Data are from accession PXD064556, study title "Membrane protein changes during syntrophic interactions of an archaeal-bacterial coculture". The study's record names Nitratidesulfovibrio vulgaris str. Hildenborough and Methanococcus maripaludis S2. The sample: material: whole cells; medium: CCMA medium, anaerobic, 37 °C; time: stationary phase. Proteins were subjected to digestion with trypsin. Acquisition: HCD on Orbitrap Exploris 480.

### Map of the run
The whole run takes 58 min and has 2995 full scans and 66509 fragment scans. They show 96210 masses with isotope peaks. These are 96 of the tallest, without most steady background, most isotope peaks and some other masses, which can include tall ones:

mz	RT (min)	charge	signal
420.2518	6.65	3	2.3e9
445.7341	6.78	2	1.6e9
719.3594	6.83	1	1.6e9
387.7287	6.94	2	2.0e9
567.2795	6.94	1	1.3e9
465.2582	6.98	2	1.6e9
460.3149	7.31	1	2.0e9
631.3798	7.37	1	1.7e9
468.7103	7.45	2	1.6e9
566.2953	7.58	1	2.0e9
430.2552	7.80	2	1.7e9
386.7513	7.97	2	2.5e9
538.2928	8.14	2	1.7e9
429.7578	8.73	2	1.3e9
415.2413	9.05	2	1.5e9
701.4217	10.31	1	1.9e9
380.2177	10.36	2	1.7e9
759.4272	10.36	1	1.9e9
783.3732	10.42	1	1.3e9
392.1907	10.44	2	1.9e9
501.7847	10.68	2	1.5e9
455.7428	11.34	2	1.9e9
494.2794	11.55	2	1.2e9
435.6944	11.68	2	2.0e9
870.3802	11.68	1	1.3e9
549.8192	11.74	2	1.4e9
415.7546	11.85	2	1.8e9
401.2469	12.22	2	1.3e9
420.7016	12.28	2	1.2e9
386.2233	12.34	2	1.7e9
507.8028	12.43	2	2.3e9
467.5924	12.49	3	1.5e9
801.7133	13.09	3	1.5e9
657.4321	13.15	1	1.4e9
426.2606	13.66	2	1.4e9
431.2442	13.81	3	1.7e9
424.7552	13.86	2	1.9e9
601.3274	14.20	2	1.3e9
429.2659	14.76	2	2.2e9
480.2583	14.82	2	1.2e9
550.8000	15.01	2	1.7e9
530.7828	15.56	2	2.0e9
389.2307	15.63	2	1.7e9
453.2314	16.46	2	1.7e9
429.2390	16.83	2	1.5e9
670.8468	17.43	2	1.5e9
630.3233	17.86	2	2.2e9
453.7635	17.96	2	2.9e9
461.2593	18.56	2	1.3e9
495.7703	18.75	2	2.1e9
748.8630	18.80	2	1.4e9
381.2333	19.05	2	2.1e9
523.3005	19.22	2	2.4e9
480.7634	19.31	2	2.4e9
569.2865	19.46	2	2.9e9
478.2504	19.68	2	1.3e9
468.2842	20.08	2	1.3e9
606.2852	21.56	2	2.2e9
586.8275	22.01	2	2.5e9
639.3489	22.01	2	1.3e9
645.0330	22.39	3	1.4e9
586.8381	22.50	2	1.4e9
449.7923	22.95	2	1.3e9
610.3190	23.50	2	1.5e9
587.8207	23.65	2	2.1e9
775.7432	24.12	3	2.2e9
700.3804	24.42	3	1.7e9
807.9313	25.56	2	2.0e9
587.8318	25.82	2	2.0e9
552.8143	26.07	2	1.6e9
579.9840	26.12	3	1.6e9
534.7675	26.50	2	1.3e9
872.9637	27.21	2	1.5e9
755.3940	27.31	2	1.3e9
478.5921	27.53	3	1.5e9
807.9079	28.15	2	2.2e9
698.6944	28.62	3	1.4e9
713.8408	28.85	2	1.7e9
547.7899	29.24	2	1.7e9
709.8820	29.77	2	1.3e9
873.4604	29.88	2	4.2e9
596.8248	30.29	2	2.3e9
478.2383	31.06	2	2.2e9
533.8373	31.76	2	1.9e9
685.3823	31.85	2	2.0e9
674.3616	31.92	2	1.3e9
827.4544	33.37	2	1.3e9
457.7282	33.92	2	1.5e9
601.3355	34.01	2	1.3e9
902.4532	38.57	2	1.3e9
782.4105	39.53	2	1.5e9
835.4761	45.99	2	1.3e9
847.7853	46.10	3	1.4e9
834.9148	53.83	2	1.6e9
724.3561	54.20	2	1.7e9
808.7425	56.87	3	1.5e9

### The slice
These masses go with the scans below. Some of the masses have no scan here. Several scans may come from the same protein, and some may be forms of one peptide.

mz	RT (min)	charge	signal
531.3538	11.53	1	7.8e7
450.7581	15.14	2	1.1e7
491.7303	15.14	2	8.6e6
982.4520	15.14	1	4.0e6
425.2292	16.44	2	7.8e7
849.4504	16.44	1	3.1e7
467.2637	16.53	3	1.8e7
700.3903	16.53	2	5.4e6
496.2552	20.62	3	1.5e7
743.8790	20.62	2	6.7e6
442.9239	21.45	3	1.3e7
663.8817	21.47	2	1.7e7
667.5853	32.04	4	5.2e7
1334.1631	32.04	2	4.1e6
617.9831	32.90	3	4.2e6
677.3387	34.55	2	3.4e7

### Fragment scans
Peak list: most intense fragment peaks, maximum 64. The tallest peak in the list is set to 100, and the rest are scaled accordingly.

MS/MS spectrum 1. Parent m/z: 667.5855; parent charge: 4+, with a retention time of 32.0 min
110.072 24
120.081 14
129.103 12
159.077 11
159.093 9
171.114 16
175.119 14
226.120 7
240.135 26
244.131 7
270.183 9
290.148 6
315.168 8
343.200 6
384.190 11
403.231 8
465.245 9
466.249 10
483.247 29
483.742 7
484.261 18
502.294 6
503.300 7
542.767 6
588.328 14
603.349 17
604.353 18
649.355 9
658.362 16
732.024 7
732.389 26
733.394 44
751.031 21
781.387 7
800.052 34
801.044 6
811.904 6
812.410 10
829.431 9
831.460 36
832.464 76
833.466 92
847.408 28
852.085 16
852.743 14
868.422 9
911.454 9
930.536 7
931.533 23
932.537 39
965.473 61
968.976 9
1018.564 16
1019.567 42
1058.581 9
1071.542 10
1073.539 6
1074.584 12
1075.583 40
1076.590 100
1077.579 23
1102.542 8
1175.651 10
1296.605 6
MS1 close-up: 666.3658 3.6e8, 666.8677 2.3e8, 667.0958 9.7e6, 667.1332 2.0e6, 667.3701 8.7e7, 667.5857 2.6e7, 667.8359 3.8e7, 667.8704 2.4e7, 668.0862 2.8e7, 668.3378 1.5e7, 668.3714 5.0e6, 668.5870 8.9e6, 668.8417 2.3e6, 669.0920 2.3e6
Assignments: 175.119 [y1 +R], 781.387 [y7], 868.422 [y8 +S], 965.473 [y9 +P], 483.247 [y9^2+], 1102.542 [y10 +H], 847.408 [y15^2+], 911.454 [y16^2+ +K], 968.976 [y17^2+ +D], 732.024 [y19^3+ +AW], 751.031 [y20^3+ +G], 800.052 [y21^3+ +F], 852.085 [y23^3+ +GV], 171.114 [b2 +LG], 270.183 [b3 +V], 542.767 [y10-H2O^2+], 226.120 [internal-AAT-H2O], 244.131 [internal-AAT], 110.072 [immonium H], 120.081 [immonium F], 159.093 [immonium W]
Putative peptide: LGVFGAWDKPYVTMHPSYEAATAR
Posterior probability: 0.99
Probable co-eluting peptide: GTVGSVVETVIDR, charge 2, m/z 666.36; its peaks: 159.077 [b2], 290.148 [y2], 315.168 [b4], 403.231 [y3], 603.349 [y5], 732.389 [y6], 831.460 [y7], 930.536 [y8], 1074.584 [y10]

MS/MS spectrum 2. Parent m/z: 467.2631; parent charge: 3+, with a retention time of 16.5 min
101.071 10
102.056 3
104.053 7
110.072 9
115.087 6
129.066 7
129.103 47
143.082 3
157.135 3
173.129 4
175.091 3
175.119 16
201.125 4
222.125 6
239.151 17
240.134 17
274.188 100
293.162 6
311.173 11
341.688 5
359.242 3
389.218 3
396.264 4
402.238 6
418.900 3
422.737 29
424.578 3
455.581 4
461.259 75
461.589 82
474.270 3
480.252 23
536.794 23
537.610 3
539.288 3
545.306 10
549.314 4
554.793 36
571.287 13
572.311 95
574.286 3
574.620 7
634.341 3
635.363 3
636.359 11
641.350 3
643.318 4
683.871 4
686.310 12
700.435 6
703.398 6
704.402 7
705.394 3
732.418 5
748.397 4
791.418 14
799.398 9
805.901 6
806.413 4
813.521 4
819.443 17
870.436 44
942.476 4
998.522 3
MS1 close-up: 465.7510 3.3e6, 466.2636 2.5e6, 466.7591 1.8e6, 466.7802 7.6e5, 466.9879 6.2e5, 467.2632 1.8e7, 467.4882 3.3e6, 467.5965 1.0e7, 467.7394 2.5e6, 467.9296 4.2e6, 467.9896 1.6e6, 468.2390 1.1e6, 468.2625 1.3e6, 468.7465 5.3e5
Assignments: 175.119 [y1 +R], 274.188 [y2 +V], 389.218 [y3 +D], 422.737 [y7^2+], 480.252 [y8^2+ +D], 536.794 [y9^2+ +L], 572.311 [y10^2+ +A], 636.359 [y11^2+ +K], 424.578 [y11^3+], 643.318 [y5-NH3], 942.476 [y8-NH3], 239.151 [b2-H2O], 240.134 [b2-NH3], 311.173 [b3-NH3], 539.288 [b5-NH3], 554.793 [b10-H2O^2+], 101.071 [a1], 461.259 [prec-H2O^3+], 461.589 [prec-NH3^3+]
Putative peptide: QKALDAIRDDVR
Posterior probability: 0.99

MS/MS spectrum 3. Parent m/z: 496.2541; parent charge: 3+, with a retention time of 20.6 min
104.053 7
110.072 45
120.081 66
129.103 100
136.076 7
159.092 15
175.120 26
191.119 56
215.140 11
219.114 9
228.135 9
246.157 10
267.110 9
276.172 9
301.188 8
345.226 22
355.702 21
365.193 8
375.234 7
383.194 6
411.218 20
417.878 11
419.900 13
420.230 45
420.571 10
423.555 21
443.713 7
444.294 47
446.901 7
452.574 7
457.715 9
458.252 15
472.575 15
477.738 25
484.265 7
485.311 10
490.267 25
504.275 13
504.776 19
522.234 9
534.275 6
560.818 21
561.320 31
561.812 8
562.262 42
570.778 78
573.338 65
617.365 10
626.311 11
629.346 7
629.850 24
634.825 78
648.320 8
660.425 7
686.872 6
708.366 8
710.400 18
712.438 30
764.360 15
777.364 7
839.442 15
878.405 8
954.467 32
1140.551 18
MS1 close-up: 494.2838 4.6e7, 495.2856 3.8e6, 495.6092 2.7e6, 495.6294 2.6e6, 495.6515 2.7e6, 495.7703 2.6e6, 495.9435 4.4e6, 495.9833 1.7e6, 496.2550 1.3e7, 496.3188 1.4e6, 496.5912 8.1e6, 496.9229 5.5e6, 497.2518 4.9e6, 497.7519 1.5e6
Assignments: 175.120 [y1 +R], 246.157 [y2 +A], 345.226 [y3 +V], 444.294 [y4 +V], 573.338 [y5 +E], 710.400 [y6 +H], 355.702 [y6^2+], 839.442 [y7 +E], 420.230 [y7^2+], 954.467 [y8 +D], 477.738 [y8^2+], 1140.551 [y9 +W], 570.778 [y9^2+], 634.825 [y10^2+ +K], 423.555 [y10^3+], 708.366 [y11^2+ +F], 472.575 [y11^3+], 219.114 [b2 +AF], 648.320 [b5 +KWD], 777.364 [b6 +E], 457.715 [b7^2+ +H], 522.234 [b8^2+ +E], 411.218 [y7-H2O^2+], 562.262 [y9-NH3^2+], 626.311 [y10-NH3^2+], 191.119 [a2], 267.110 [internal-EH], 276.172 [internal-FK], 110.072 [immonium H], 120.081 [immonium F], 159.092 [immonium W]
Putative peptide: AFKWDEHEVVAR
Posterior probability: 0.99
Probable co-eluting peptide: PKHVVVIGAVALGPK, charge 3, m/z 495.65; its peaks: 301.188 [y3], 485.311 [y5], 660.425 [b6], 712.438 [y8]

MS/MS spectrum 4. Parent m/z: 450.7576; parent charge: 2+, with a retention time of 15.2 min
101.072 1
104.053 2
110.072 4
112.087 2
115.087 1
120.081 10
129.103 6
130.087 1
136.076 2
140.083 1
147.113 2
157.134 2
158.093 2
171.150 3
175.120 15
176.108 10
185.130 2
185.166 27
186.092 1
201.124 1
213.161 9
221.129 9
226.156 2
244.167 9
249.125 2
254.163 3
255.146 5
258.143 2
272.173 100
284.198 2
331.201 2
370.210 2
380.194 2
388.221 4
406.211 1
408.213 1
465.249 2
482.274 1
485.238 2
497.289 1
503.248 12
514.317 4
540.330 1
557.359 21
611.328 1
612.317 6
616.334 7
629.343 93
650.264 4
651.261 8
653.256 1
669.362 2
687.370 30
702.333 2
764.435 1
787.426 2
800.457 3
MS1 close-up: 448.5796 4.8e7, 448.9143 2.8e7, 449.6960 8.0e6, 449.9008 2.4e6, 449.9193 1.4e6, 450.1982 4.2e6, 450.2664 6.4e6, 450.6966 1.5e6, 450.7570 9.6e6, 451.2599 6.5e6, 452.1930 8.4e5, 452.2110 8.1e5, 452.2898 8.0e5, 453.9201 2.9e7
Assignments: 175.120 [y1 +R], 272.173 [y2 +P], 514.317 [b4], 629.343 [b5 +D], 158.093 [y1-NH3], 254.163 [y2-H2O], 255.146 [y2-NH3], 497.289 [b4-NH3], 611.328 [b5-H2O], 612.317 [b5-NH3], 482.274 [internal-PLRD], 112.087 [immonium R-NH3], 120.081 [immonium F]
Putative peptide: FPLRDPR
Posterior probability: 0.85
Other contenders: anything else [0.15]

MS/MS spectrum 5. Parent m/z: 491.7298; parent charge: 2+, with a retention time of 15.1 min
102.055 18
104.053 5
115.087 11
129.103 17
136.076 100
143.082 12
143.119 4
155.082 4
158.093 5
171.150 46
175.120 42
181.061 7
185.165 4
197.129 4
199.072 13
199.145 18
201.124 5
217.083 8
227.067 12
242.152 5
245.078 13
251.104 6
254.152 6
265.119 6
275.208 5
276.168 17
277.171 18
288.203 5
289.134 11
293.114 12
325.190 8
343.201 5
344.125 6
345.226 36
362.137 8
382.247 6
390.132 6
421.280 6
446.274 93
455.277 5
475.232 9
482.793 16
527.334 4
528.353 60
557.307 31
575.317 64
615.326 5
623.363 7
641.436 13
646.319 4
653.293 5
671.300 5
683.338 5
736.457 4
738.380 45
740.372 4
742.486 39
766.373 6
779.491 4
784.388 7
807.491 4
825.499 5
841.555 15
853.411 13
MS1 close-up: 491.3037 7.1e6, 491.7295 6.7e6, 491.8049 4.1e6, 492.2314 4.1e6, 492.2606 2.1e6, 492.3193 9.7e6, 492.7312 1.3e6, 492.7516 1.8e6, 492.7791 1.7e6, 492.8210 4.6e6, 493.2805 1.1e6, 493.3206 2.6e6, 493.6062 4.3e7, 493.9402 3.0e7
Assignments: 175.120 [y1 +R], 288.203 [y2 +L], 345.226 [y3 +G], 446.274 [y4 +T], 575.317 [y5 +E], 738.380 [y6 +Y], 853.411 [y7 +D], 245.078 [b2 +ED], 158.093 [y1-NH3], 557.307 [y5-H2O], 227.067 [b2-H2O], 390.132 [b3-H2O], 102.055 [a1], 217.083 [a2], 265.119 [internal-YE-CO], 293.114 [internal-YE], 136.076 [immonium Y]
Putative peptide: EDYETGLR
Posterior probability: 0.99
Probable co-eluting peptide: AAVTIPGVKK, charge 2, m/z 492.32; its peaks: 143.082 [b2], 242.152 [b3], 275.208 [y2], 343.201 [b4], 528.353 [y5], 641.436 [y6], 742.486 [y7], 841.555 [y8]

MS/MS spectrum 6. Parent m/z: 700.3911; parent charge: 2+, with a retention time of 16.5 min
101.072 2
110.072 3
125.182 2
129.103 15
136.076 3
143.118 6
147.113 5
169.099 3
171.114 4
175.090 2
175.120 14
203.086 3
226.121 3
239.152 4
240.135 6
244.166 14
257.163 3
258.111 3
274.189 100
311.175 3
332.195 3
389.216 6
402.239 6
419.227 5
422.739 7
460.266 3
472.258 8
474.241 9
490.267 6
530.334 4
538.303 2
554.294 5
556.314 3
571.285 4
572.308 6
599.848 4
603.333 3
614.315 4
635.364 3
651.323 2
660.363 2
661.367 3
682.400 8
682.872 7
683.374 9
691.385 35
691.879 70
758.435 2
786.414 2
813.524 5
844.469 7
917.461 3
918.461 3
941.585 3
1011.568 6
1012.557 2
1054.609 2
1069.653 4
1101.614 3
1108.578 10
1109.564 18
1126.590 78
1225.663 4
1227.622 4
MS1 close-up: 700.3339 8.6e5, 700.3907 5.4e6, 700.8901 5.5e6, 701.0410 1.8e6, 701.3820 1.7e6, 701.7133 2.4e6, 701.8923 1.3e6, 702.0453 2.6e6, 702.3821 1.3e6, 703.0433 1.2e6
The same neutral mass as scan 2, in a different charge state and at about the same time. Recurring here: scan 2's y1, y2, y3, y7^2+ and y10^2+.
Assignments: 175.120 [y1 +R], 274.189 [y2 +V], 389.216 [y3 +D], 844.469 [y7], 422.739 [y7^2+], 572.308 [y10^2+ +ALD], 257.163 [b2 +QK], 556.314 [b5 +ALD], 1011.568 [b9], 1126.590 [b10 +D], 1225.663 [b11 +V], 239.152 [b2-H2O], 240.135 [b2-NH3], 311.175 [b3-NH3], 538.303 [b5-H2O], 1108.578 [b10-H2O], 1109.564 [b10-NH3], 101.072 [a1], 691.385 [prec-H2O^2+], 691.879 [prec-NH3^2+]
Putative peptide: QKALDAIRDDVR
Posterior probability: 0.90
Probable co-eluting peptide: MAEGAQLAVKPSAK, charge 2, m/z 700.89; its peaks: 147.113 [y1], 203.086 [b2], 402.239 [y4], 530.334 [y5], 813.524 [y8], 941.585 [y9]

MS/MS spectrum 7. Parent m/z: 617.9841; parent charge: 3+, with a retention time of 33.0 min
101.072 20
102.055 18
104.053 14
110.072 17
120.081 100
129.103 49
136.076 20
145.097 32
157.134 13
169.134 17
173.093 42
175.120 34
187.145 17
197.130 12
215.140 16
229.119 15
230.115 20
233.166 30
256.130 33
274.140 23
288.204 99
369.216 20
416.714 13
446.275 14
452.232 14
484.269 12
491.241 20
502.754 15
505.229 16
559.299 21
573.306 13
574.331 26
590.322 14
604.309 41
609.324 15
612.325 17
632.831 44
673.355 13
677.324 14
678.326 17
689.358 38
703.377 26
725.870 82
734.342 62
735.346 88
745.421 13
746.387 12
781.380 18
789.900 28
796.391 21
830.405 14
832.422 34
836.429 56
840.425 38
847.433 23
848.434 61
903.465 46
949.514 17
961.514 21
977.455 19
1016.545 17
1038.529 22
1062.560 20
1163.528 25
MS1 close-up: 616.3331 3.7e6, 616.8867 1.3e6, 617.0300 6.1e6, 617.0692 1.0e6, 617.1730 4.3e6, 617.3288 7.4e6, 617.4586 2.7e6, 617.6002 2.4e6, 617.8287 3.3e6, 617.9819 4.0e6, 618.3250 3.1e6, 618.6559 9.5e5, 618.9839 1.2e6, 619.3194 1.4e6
Assignments: 175.120 [y1 +R], 288.204 [y2 +L], 502.754 [y8^2+], 559.299 [y9^2+ +I], 632.831 [y10^2+ +F], 725.870 [y11^2+ +W], 789.900 [y12^2+ +Q], 840.425 [y13^2+ +T], 173.093 [b2 +AT], 274.140 [b3 +T], 735.346 [b6 +QWF], 848.434 [b7 +I], 781.380 [y12-NH3^2+], 256.130 [b3-H2O], 145.097 [a2], 229.119 [internal-DL], 230.115 [internal-TQ], 101.072 [immonium Q], 102.055 [immonium E], 104.053 [immonium M], 120.081 [immonium F]
Putative peptide: ATTQWFIAMERNDLR
Posterior probability: 0.99
Probable co-eluting peptide: TATLLGWGMQR, charge 2, m/z 617.33; its peaks: 491.241 [y4], 677.324 [y5], 734.342 [y6], 847.433 [y7]

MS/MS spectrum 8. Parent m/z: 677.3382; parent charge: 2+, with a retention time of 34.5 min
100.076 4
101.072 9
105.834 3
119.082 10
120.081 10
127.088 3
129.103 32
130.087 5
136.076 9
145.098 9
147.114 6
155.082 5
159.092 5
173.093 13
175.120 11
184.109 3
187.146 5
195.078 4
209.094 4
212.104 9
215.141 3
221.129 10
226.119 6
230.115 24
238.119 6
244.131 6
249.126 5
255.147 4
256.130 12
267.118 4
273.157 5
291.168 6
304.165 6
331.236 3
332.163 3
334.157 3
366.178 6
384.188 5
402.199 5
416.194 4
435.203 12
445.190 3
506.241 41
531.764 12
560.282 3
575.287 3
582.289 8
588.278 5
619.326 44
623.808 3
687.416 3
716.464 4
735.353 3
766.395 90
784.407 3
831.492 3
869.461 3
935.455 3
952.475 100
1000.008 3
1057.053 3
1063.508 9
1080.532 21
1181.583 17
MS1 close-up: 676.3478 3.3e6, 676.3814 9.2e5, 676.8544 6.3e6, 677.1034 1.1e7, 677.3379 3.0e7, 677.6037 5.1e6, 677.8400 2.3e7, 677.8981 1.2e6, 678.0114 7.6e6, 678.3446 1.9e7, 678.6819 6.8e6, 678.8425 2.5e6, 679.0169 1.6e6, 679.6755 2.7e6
Against scan 7, the neutral mass is about 498.27 Da lighter. Recurring here: scan 7's b2, b6 and y1.
Assignments: 175.120 [y1 +R], 304.165 [y2 +E], 435.203 [y3 +M], 506.241 [y4 +A], 619.326 [y5 +I], 766.395 [y6 +F], 952.475 [y7 +W], 1080.532 [y8 +Q], 1181.583 [y9 +T], 173.093 [b2 +AT], 402.199 [b4 +TQ], 588.278 [b5 +W], 735.353 [b6 +F], 935.455 [y7-NH3], 1063.508 [y8-NH3], 531.764 [y8-H2O^2+], 582.289 [y9-H2O^2+], 155.082 [b2-H2O], 256.130 [b3-H2O], 384.188 [b4-H2O], 145.098 [a2], 560.282 [a5], 212.104 [internal-TQ-H2O], 230.115 [internal-TQ], 334.157 [internal-WF], 416.194 [internal-TQW], 101.072 [immonium Q], 120.081 [immonium F], 159.092 [immonium W]
Putative peptide: ATTQWFIAMER
Posterior probability: 0.99

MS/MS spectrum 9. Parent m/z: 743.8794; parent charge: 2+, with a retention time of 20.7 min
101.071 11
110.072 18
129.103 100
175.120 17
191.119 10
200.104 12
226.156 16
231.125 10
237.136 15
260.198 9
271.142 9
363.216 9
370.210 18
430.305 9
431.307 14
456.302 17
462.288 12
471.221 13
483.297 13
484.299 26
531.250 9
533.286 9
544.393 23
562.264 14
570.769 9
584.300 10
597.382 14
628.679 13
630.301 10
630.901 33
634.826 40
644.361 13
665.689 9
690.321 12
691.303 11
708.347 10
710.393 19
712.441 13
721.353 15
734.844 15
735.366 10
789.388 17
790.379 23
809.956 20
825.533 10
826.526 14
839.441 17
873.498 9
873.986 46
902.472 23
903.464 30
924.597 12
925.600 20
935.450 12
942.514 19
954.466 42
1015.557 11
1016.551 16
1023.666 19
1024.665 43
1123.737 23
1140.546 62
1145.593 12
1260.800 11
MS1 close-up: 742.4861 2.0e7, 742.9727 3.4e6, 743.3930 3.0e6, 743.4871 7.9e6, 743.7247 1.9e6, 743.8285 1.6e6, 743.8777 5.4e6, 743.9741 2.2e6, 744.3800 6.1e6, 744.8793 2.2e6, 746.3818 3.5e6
The same neutral mass as scan 3, at another charge and at about the same time. The peaks in common include that scan's y1, y6, y7, y8, y9, y9^2+ and y10^2+.
Assignments: 175.120 [y1 +R], 710.393 [y6], 839.441 [y7 +E], 954.466 [y8 +D], 1140.546 [y9 +W], 570.769 [y9^2+], 634.826 [y10^2+ +K], 708.347 [y11^2+ +F], 533.286 [b4], 562.264 [y9-NH3^2+], 630.301 [b5-H2O], 191.119 [a2], 735.366 [prec-NH3^2+], 110.072 [immonium H]
Putative peptide: AFKWDEHEVVAR
Posterior probability: 0.99

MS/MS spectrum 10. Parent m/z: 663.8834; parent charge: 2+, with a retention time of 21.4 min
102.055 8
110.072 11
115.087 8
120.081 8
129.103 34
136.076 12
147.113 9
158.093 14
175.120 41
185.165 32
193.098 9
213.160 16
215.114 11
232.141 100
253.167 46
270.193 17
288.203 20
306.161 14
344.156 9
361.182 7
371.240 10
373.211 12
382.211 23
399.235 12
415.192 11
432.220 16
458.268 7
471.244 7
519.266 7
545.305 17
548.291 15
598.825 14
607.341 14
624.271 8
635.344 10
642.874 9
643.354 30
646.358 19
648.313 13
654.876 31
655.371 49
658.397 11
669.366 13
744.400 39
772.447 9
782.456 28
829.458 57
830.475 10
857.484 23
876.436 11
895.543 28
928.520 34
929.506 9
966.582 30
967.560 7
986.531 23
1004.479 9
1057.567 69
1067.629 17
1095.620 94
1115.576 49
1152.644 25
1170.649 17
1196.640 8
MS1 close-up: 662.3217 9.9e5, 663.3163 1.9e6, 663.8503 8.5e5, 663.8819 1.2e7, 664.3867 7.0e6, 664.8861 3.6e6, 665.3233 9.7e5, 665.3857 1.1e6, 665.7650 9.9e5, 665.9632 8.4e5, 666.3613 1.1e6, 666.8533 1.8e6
Assignments: 175.120 [y1 +R], 232.141 [y2 +G], 361.182 [y3 +E], 432.220 [y4 +A], 545.305 [y5 +L], 658.397 [y6 +L], 829.458 [y8 +GN], 928.520 [y9 +V], 1057.567 [y10 +E], 607.341 [y11^2+ +R], 270.193 [b2 +LR], 399.235 [b3 +E], 669.366 [b6 +VGN], 782.456 [b7 +L], 895.543 [b8 +L], 966.582 [b9 +A], 1095.620 [b10 +E], 1152.644 [b11 +G], 158.093 [y1-NH3], 215.114 [y2-NH3], 344.156 [y3-NH3], 415.192 [y4-NH3], 1196.640 [y11-NH3], 598.825 [y11-NH3^2+], 253.167 [b2-NH3], 382.211 [b3-NH3], 371.240 [a3], 1067.629 [a10], 654.876 [prec-H2O^2+], 655.371 [prec-NH3^2+], 102.055 [immonium E]
Putative peptide: LREVGNLLAEGR
Posterior probability: 0.99
Probable co-eluting peptide: VIEELTGQSPVR, charge 2, m/z 664.36; its peaks: 213.160 [b2], 471.244 [b4], 643.354 [y6], 744.400 [y7], 857.484 [y8], 986.531 [y9], 1115.576 [y10]

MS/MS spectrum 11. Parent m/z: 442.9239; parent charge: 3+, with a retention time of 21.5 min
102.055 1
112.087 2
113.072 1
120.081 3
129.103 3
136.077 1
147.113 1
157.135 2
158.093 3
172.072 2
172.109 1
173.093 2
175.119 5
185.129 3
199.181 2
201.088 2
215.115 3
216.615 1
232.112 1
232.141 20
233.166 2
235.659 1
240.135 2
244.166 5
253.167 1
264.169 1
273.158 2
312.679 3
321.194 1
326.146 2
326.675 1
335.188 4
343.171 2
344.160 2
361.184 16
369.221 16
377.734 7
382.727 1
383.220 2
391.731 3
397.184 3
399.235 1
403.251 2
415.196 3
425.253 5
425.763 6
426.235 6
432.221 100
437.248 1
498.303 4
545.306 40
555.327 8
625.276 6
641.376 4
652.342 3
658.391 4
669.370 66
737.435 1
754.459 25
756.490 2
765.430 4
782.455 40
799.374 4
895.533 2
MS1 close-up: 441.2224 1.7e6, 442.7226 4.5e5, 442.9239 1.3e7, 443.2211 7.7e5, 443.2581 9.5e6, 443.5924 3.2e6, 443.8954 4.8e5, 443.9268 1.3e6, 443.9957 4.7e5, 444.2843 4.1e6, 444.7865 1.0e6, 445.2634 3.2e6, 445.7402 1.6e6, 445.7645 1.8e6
Same neutral mass as scan 10, in a different charge state and at about the same time. The peaks in common include that scan's b7, b8, y1, y2, y3, y4, y5 and y6.
Assignments: 175.119 [y1 +R], 232.141 [y2 +G], 361.184 [y3 +E], 432.221 [y4 +A], 216.615 [y4^2+], 545.306 [y5 +L], 273.158 [y5^2+], 658.391 [y6 +L], 399.235 [b3 +LRE], 498.303 [b4 +V], 555.327 [b5 +G], 669.370 [b6 +N], 335.188 [b6^2+], 782.455 [b7 +L], 391.731 [b7^2+], 895.533 [b8 +L], 158.093 [y1-NH3], 215.115 [y2-NH3], 343.171 [y3-H2O], 344.160 [y3-NH3], 415.196 [y4-NH3], 253.167 [b2-NH3], 652.342 [b6-NH3], 326.675 [b6-NH3^2+], 765.430 [b7-NH3], 382.727 [b7-H2O^2+], 383.220 [b7-NH3^2+], 641.376 [a6], 754.459 [a7], 437.248 [prec-NH3^3+], 157.135 [internal-LA-CO], 172.072 [internal-GN], 173.093 [internal-AE-CO], 185.129 [internal-LA], 201.088 [internal-AE], 102.055 [immonium E], 112.087 [immonium R-NH3]
Putative peptide: LREVGNLLAEGR
Posterior probability: 0.99

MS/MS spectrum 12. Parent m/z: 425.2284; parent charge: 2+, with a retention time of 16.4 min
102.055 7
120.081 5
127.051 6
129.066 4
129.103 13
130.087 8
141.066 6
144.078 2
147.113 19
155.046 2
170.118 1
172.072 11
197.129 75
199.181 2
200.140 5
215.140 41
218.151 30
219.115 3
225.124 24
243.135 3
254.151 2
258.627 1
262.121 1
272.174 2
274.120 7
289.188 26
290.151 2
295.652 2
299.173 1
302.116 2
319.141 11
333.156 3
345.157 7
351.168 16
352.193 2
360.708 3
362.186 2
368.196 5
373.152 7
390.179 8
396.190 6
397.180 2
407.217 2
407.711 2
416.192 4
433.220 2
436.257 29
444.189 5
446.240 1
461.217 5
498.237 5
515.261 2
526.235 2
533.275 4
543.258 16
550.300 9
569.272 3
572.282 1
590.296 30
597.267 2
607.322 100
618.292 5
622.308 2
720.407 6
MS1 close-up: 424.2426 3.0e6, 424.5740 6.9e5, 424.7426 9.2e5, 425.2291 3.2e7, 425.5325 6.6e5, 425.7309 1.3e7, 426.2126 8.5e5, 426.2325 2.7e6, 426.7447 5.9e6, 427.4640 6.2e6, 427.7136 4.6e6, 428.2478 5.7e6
Assignments: 147.113 [y1 +K], 218.151 [y2 +A], 289.188 [y3 +A], 436.257 [y4 +F], 550.300 [y5 +N], 607.322 [y6 +G], 720.407 [y7 +L], 360.708 [y7^2+], 243.135 [b2 +EL], 129.103 [y1-H2O], 130.087 [y1-NH3], 200.140 [y2-H2O], 533.275 [y5-NH3], 590.296 [y6-NH3], 295.652 [y6-NH3^2+], 352.193 [y7-NH3^2+], 225.124 [b2-H2O], 396.190 [b4-H2O], 543.258 [b5-H2O], 102.055 [a1], 215.140 [a2], 144.078 [internal-GN-CO], 172.072 [internal-GN], 219.115 [internal-FA], 262.121 [internal-NF], 290.151 [internal-FAA], 319.141 [internal-GNF], 333.156 [internal-NFA], 390.179 [internal-GNFA], 120.081 [immonium F]
Putative peptide: ELGNFAAK
Posterior probability: 0.99

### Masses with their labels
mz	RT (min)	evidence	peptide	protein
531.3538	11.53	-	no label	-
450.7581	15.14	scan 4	FPLRDPR	ileS
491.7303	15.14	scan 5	EDYETGLR	ileS
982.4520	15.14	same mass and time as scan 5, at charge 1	EDYETGLR	ileS
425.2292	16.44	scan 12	ELGNFAAK	ileS
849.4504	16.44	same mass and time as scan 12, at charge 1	ELGNFAAK	ileS
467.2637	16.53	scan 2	QKALDAIRDDVR	ileS
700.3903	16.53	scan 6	QKALDAIRDDVR	ileS
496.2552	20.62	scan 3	AFKWDEHEVVAR	ileS
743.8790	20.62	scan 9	AFKWDEHEVVAR	ileS
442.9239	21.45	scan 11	LREVGNLLAEGR	ileS
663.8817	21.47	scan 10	LREVGNLLAEGR	ileS
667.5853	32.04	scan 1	LGVFGAWDKPYVTMHPSYEAATAR	ileS
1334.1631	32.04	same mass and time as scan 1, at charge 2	LGVFGAWDKPYVTMHPSYEAATAR	ileS
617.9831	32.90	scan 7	ATTQWFIAMERNDLR	ileS
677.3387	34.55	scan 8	ATTQWFIAMER	ileS

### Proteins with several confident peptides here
- Scans 1, 2, 3, 4, 5, 6, 7, 8, 9, 10, 11 and 12: 9 peptides of Isoleucine--tRNA ligase (ileS, Q72AR5, Nitratidesulfovibrio vulgaris). These scans cover residues 144-175, 214-220, 282-293, 339-346, 384-395 and 414-440 of its 938 residues.